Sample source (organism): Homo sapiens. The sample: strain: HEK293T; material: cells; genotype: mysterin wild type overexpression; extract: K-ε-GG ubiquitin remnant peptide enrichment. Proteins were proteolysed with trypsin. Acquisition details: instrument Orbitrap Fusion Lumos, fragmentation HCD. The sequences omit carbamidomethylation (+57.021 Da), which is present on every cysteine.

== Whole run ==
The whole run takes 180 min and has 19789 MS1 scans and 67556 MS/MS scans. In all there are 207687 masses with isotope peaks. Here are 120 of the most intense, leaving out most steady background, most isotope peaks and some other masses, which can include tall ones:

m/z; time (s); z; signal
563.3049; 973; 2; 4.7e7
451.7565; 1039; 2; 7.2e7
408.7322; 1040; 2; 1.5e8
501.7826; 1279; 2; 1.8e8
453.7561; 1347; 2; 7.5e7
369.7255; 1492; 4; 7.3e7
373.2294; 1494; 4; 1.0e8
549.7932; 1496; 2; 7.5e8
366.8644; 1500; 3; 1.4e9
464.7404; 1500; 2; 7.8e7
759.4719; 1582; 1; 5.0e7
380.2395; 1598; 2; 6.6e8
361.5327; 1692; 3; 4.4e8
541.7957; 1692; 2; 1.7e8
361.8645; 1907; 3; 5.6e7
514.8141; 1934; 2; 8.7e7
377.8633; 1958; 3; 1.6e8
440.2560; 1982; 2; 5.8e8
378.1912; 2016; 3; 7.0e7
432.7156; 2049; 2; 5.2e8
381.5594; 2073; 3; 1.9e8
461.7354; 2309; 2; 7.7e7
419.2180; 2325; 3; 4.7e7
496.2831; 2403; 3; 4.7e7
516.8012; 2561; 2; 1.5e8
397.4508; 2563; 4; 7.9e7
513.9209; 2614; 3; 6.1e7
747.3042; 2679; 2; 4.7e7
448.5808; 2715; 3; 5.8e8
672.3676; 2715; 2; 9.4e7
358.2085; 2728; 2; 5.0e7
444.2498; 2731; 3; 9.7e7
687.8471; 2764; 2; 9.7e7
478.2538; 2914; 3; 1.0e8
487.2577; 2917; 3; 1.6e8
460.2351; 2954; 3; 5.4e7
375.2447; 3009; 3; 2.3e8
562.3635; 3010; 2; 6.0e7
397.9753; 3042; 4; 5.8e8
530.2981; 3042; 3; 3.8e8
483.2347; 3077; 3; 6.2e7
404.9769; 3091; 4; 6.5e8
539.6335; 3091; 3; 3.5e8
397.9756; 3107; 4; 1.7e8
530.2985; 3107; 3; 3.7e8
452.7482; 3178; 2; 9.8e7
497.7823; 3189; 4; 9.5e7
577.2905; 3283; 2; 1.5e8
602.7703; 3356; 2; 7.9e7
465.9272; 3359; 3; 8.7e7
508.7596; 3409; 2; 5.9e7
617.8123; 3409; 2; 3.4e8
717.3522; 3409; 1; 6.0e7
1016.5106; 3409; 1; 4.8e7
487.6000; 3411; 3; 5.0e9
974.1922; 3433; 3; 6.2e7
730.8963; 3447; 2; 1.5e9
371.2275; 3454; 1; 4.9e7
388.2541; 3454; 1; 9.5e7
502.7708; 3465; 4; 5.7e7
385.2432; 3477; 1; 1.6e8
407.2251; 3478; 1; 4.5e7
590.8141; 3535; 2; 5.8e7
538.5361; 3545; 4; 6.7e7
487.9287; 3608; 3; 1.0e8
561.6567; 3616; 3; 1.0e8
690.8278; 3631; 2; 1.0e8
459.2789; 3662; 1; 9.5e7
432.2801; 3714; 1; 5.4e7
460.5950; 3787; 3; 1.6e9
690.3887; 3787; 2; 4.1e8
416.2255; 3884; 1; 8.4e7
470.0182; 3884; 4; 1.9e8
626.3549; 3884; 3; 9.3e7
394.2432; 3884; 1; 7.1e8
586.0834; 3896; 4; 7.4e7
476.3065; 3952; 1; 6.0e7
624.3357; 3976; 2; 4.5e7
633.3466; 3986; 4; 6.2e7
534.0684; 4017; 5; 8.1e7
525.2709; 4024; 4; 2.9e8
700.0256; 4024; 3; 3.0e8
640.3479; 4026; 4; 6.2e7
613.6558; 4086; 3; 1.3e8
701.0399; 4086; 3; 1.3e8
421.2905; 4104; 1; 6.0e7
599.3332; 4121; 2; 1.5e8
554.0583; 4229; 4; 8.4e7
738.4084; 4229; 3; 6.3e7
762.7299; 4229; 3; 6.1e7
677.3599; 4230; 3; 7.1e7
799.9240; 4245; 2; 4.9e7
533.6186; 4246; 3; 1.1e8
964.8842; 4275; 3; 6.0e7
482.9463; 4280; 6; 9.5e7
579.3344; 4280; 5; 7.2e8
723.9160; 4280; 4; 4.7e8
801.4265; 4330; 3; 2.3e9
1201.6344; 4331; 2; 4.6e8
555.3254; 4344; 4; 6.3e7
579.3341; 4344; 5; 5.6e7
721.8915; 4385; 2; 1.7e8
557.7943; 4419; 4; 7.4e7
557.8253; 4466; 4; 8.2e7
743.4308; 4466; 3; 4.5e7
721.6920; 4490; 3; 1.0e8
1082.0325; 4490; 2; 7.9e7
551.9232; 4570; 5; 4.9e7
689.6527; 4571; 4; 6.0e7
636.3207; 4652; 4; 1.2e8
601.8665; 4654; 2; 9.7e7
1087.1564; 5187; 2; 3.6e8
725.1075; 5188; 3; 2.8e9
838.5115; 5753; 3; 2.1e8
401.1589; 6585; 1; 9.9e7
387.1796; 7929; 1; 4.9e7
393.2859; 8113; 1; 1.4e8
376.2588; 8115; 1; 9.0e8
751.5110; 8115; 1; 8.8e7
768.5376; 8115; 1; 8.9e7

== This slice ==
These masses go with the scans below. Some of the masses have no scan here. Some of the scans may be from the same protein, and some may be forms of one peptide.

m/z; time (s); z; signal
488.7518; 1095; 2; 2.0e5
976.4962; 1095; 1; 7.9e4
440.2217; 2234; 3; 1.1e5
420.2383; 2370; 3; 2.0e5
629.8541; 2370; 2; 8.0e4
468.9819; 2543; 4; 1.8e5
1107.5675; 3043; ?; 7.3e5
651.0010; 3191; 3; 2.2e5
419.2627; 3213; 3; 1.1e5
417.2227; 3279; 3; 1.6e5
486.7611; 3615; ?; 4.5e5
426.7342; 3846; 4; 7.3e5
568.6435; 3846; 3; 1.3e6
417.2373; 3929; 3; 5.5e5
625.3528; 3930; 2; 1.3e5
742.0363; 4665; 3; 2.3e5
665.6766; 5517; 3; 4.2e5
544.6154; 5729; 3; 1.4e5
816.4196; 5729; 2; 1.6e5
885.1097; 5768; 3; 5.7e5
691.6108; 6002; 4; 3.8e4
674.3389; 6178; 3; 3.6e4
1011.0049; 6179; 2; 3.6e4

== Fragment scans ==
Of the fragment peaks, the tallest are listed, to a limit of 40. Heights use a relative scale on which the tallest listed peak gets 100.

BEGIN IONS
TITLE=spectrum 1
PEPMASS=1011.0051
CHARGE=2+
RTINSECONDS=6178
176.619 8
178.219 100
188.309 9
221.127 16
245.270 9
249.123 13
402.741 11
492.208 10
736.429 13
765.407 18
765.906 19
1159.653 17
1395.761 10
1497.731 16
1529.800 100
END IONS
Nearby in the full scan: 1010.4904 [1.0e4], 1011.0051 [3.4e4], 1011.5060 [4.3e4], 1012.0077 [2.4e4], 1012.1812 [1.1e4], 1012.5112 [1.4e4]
Identified fragments:
| m/z | ion |
|---|---|
| 221.127 | a2 |
| 249.123 | b2 |
| 492.208 | b4 |
| 736.429 | y6 |
| 765.407 | y13(2+) |
| 765.906 | y13(2+)+i |
| 1159.653 | y9 |
| 1529.800 | y13 |
Match: TFNEPGSEYFIFLLSTR [0.90]

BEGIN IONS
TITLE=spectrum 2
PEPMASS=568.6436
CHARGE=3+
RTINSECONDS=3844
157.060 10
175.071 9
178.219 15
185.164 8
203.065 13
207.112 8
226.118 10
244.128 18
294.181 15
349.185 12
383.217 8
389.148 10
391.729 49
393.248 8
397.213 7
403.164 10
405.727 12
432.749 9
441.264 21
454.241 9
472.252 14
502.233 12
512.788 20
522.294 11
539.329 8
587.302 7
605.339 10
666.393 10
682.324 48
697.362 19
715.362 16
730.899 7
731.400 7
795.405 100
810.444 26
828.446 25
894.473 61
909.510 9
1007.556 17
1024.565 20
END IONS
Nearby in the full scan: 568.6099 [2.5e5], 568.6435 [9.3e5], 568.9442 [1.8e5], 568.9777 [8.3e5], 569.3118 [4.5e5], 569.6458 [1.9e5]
Identified fragments:
| m/z | ion |
|---|---|
| 226.118 | b2-H2O |
| 244.128 | b2 |
| 294.181 | y2 |
| 349.185 | b5(2+) |
| 389.148 | int(CEV) |
| 393.248 | y3 |
| 397.213 | b6-NH3(2+) |
| 403.164 | int(LCE) |
| 405.727 | b6(2+) |
| 454.241 | int(PNK(+114.04)) |
| 502.233 | int(VLCE) |
| 522.294 | y4 |
| 666.393 | int(PNK(+114.04)LV) |
| 682.324 | y5 |
| 697.362 | b5 |
| 730.899 | y11(2+) |
| 731.400 | y11(2+)+i |
| 795.405 | y6 |
| 810.444 | b6 |
| 894.473 | y7 |
| 909.510 | b7 |
| 1007.556 | y8 |
Match: KDPNK(+114.04)LVLCEVFK [0.98]
Further peaks fit a co-eluting peptide: SDSFENPVLQQHFR (3+), giving b2 203.065, y4 587.302, y5 715.362, y6 828.446, y8 1024.565

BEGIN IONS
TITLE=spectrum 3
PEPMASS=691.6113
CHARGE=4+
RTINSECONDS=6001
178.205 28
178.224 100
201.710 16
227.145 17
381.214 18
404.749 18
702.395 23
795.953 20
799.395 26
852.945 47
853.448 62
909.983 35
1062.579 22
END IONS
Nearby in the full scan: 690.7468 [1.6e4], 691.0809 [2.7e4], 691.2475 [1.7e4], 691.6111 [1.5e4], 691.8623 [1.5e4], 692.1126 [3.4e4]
Identified fragments:
| m/z | ion |
|---|---|
| 799.395 | b7 |
| 852.945 | y15(2+) |
| 853.448 | y15(2+)+i |
| 1062.579 | y9 |
Match: K(+114.04)TEPATGFIDGDLIESFLDISRPK [0.60]

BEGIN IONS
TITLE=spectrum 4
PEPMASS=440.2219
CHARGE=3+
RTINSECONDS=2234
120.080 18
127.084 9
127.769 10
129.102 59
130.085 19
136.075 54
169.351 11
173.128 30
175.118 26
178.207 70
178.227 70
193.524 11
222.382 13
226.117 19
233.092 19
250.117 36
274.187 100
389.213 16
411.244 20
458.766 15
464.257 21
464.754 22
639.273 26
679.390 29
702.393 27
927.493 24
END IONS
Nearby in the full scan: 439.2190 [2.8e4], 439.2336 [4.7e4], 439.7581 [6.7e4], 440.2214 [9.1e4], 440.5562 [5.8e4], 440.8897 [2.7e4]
Identified fragments:
| m/z | ion |
|---|---|
| 136.075 | imm. Y |
| 175.118 | y1 |
| 250.117 | a2 |
| 274.187 | y2 |
| 389.213 | y3 |
| 464.257 | y7(2+) |
| 464.754 | y7(2+)+i |
| 702.393 | y5 |
| 927.493 | y7 |
Match: NYNPQAK(+114.04)DVR [0.99]

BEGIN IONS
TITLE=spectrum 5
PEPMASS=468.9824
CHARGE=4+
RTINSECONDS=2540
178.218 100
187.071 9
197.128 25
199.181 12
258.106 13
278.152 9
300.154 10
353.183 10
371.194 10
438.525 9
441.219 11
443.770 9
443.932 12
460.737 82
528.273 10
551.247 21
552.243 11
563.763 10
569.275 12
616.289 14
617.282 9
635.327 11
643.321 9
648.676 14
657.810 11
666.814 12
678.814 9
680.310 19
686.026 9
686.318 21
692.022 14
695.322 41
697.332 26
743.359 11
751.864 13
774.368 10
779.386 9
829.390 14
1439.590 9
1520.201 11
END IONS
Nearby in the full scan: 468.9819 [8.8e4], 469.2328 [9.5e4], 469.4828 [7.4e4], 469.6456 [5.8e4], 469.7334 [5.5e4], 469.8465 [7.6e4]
Identified fragments:
| m/z | ion |
|---|---|
| 258.106 | b3 |
| 300.154 | int(GEL) |
| 353.183 | b4-H2O |
| 371.194 | b4 |
| 616.289 | y9(2+) |
| 635.327 | y5 |
| 657.810 | y10-H2O(2+) |
| 666.814 | y10(2+) |
| 686.318 | y11-H2O(2+) |
| 695.322 | y11(2+) |
| 743.359 | y12-NH3(2+) |
| 751.864 | y12(2+) |
| 829.390 | y7 |
Match: AGELIGTCK(+114.04)GHQCSLK [0.90]

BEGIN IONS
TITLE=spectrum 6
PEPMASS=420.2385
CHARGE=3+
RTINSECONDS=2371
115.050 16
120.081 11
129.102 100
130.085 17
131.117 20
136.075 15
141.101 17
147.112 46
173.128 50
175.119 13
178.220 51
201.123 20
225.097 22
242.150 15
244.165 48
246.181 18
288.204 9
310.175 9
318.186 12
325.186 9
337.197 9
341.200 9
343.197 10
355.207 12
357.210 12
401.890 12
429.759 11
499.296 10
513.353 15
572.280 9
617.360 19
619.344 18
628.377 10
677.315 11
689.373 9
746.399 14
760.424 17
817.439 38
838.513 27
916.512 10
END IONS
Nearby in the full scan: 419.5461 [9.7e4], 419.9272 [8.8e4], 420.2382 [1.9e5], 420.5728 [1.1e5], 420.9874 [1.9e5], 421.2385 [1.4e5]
Identified fragments:
| m/z | ion |
|---|---|
| 129.102 | y1-H2O |
| 130.085 | y1-NH3 |
| 147.112 | y1 |
| 242.150 | b2 |
| 246.181 | y2 |
| 325.186 | b3-H2O |
| 343.197 | b3 |
| 357.210 | y3-H2O |
| 617.360 | y4 |
| 746.399 | y5 |
| 817.439 | y6 |
| 916.512 | y7 |
Match: LQTVAEK(+114.04)EVK [0.99]

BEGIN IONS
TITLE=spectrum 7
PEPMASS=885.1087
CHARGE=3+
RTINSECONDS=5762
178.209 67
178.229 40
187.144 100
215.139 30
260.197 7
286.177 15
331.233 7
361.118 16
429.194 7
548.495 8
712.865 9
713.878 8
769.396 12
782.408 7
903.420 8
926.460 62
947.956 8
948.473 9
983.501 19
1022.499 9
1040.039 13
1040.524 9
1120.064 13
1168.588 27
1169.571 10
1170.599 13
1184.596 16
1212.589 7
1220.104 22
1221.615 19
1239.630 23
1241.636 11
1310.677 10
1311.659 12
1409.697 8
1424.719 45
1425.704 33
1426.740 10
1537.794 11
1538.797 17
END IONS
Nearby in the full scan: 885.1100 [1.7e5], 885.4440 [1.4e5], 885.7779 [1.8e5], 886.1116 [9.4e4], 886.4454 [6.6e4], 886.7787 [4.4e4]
Identified fragments:
| m/z | ion |
|---|---|
| 187.144 | a2 |
| 215.139 | b2 |
| 260.197 | y2 |
| 286.177 | b3 |
| 331.233 | y3 |
| 361.118 | int(AEC) |
| 712.865 | y13(2+) |
| 769.396 | y14(2+) |
| 782.408 | y7 |
| 926.460 | y9 |
| 983.501 | y18(2+) |
| 1040.039 | y19(2+) |
| 1120.064 | y20(2+) |
| 1168.588 | y10 |
| 1184.596 | y21(2+) |
| 1220.104 | y22(2+) |
| 1221.615 | y11-H2O |
| 1239.630 | y11 |
| 1310.677 | y12 |
| 1424.719 | y13 |
| 1537.794 | y14 |
| 1538.797 | y14+i |
Match: TIAECLADELINAAK(+114.04)GSSNSYAIK [0.99]

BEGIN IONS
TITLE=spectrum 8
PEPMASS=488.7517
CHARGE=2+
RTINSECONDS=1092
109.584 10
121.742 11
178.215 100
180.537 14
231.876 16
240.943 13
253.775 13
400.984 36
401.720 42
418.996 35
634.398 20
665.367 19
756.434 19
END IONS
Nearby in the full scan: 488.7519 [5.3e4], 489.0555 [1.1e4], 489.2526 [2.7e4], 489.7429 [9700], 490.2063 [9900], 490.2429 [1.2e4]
Identified fragments:
| m/z | ion |
|---|---|
| 401.720 | y5(2+) |
| 665.367 | y4 |
Match: SSHK(+114.04)TFR [0.90]

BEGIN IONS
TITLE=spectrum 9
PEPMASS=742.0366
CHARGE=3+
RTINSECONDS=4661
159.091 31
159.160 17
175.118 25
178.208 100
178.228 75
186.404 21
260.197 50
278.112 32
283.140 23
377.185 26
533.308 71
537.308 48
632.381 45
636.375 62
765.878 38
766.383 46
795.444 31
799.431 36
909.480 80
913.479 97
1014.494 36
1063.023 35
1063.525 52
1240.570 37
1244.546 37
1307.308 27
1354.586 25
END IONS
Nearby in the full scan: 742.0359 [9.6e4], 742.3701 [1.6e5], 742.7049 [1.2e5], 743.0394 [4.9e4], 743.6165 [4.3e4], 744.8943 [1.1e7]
Identified fragments: -
Match: none found

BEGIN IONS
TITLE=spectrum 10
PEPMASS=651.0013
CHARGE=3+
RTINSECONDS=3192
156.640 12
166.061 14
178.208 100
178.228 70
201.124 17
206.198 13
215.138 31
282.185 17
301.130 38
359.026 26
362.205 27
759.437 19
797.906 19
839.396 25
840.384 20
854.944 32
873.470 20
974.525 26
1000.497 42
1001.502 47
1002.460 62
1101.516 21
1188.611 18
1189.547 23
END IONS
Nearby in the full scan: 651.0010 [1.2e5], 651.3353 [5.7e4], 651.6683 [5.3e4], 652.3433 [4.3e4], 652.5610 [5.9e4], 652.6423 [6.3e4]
Identified fragments:
| m/z | ion |
|---|---|
| 215.138 | a2 |
| 362.205 | y3 |
| 759.437 | y7 |
| 854.944 | y15(2+) |
| 873.470 | y8 |
| 974.525 | y9 |
Match: LESFNGSK(+114.04)TNALNVSQK [0.90]

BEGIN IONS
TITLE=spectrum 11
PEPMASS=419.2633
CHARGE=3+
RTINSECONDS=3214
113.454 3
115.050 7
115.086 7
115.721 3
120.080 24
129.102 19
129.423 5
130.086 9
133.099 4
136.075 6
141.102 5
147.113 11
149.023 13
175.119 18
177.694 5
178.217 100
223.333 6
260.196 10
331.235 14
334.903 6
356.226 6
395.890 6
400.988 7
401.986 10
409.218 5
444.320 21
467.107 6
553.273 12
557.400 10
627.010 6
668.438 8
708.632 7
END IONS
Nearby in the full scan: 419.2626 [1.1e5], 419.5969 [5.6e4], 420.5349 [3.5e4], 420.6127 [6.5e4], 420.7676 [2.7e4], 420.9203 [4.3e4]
Identified fragments:
| m/z | ion |
|---|---|
| 129.102 | y1-H2O |
| 130.086 | y1-NH3 |
| 147.113 | y1 |
| 260.196 | y2 |
| 331.235 | y3 |
| 356.226 | b2 |
| 444.320 | y4 |
| 557.400 | y5 |
| 668.438 | y6-NH3 |
Match: LK(+114.04)QSQLLALK [0.99]

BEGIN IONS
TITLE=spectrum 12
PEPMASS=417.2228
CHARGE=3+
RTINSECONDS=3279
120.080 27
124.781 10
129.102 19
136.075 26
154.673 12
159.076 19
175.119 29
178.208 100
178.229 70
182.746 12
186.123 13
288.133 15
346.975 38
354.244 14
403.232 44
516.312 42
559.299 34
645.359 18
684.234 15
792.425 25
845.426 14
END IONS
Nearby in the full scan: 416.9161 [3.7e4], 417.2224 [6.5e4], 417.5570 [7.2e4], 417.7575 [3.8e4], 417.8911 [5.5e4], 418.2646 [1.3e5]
Identified fragments:
| m/z | ion |
|---|---|
| 120.080 | imm. F |
| 159.076 | b2 |
| 175.119 | y1 |
| 403.232 | y3 |
| 516.312 | y4 |
| 645.359 | y5 |
| 792.425 | y6 |
Match: ASGK(+114.04)FELLDR [0.99]

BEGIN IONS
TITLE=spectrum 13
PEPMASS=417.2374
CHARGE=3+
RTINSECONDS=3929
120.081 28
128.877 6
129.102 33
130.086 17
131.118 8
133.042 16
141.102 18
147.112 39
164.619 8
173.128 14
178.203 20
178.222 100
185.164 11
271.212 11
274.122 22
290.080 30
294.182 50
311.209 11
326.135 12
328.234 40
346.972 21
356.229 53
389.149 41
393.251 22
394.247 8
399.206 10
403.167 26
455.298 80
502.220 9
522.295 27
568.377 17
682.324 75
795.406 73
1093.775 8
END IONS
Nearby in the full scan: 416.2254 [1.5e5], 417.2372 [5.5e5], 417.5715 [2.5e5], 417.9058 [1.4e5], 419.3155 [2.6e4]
Relative to scan 2, the neutral mass is about 454.22 Da lighter. Shared peaks include scan 2's y2, y3, y4, y5 and y6. Shifted by that mass: scan 2's b6 to 356.229 (b2 here), b7 to 455.298 (b3 here).
Identified fragments:
| m/z | ion |
|---|---|
| 120.081 | imm. F |
| 129.102 | y1-H2O |
| 130.086 | y1-NH3 |
| 133.042 | imm. C(cam) |
| 147.112 | y1 |
| 274.122 | int(LC) |
| 290.080 | int(CE) |
| 294.182 | y2 |
| 328.234 | a2 |
| 356.229 | b2 |
| 389.149 | int(CEV) |
| 393.251 | y3 |
| 403.167 | int(LCE) |
| 455.298 | b3 |
| 522.295 | y4 |
| 568.377 | b4 |
| 682.324 | y5 |
| 795.406 | y6 |
Match: K(+114.04)LVLCEVFK [0.99]

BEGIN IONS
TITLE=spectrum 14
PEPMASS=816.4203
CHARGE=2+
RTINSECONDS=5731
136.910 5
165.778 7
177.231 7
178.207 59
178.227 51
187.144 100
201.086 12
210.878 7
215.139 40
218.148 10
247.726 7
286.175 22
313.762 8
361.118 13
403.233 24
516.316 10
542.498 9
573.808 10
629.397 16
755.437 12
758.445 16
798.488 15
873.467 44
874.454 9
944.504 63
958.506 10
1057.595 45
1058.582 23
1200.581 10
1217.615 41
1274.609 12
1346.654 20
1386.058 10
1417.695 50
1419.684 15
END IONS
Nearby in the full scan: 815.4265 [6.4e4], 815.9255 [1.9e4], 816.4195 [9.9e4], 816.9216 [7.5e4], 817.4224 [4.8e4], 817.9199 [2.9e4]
Against scan 7, this peptide measures about 1021.48 Da lighter. The peaks in common include scan 7's b2 and b3. Shifted by that mass: that scan's y11 to 218.148 (y2 here), y13 to 403.233 (y4 here), y14 to 516.316 (y5 here).
Identified fragments:
| m/z | ion |
|---|---|
| 187.144 | a2 |
| 201.086 | int(AE) |
| 215.139 | b2 |
| 218.148 | y2 |
| 286.175 | b3 |
| 361.118 | int(AEC) |
| 403.233 | y4 |
| 516.316 | y5 |
| 629.397 | y6 |
| 758.445 | y7 |
| 873.467 | y8 |
| 944.504 | y9 |
| 1057.595 | y10 |
| 1200.581 | y11-NH3 |
| 1217.615 | y11 |
| 1346.654 | y12 |
| 1417.695 | y13 |
Match: TIAECLADELINAAK [0.99]

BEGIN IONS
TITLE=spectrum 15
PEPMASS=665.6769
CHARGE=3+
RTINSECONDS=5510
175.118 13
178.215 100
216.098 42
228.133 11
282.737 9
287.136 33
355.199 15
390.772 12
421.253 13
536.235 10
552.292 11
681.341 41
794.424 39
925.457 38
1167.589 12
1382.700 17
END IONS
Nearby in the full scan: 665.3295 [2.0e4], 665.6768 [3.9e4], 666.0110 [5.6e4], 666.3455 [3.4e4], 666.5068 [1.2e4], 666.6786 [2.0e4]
Identified fragments:
| m/z | ion |
|---|---|
| 175.118 | y1 |
| 216.098 | b2 |
| 228.133 | int(LN) |
| 287.136 | b3 |
| 421.253 | y3 |
| 552.292 | y4 |
| 681.341 | y5 |
| 794.424 | y6 |
| 925.457 | y7 |
| 1167.589 | y8 |
| 1382.700 | y10 |
Match: TNALNVSQK(+114.04)MIEMFVR [0.99]

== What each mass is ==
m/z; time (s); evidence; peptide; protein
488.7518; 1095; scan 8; SSHK(+114.04)TFR; RPL39
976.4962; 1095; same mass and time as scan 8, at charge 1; SSHK(+114.04)TFR; RPL39
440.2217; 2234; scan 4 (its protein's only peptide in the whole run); NYNPQAK(+114.04)DVR; CEP97 (rests on one peptide)
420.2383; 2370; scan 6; LQTVAEK(+114.04)EVK; DDB1
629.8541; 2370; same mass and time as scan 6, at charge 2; LQTVAEK(+114.04)EVK; DDB1
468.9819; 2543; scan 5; AGELIGTCK(+114.04)GHQCSLK; DTL
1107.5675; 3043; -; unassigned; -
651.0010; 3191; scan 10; LESFNGSK(+114.04)TNALNVSQK; BABAM1
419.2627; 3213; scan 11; LK(+114.04)QSQLLALK; CDK5RAP3
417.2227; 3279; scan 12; ASGK(+114.04)FELLDR; SMARCA4 (or a close relative)
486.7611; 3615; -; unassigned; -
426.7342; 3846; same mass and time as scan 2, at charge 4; KDPNK(+114.04)LVLCEVFK; GLUL
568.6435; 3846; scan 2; KDPNK(+114.04)LVLCEVFK; GLUL
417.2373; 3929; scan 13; K(+114.04)LVLCEVFK; GLUL
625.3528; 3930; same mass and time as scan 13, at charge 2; K(+114.04)LVLCEVFK; GLUL
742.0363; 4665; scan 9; unassigned; -
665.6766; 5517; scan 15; TNALNVSQK(+114.04)MIEMFVR; BABAM1
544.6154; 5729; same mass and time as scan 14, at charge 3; TIAECLADELINAAK; RPS5
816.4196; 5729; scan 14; TIAECLADELINAAK; RPS5
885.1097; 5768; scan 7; TIAECLADELINAAK(+114.04)GSSNSYAIK; RPS5
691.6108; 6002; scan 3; K(+114.04)TEPATGFIDGDLIESFLDISRPK (uncertain); DDB1, if the peptide is right
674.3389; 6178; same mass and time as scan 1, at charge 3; TFNEPGSEYFIFLLSTR; SMARCA4
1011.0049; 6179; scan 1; TFNEPGSEYFIFLLSTR; SMARCA4

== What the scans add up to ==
- Scans 1 and 12: 2 peptides of SWI/SNF-related matrix-associated actin-dependent regulator of chromatin subfamily A member 4 (SMARCA4, P51532). These scans cover residues 1078-1087 and 1141-1157 of its 1647 residues. 1 of the peptides could also come from a close relative.
- Scans 2 and 13: 2 peptides of Glutamine synthetase (GLUL, P15104). These scans cover residues 91-103 of its 373 residues.
- Scans 7 and 14: 2 peptides of Small ribosomal subunit protein uS7 (RPS5, P46782). These scans cover residues 168-191 of its 204 residues.
- Scans 10 and 15: 2 peptides of BRISC and BRCA1-A complex member 1 (BABAM1, Q9NWV8). These scans cover residues 110-133 of its 329 residues.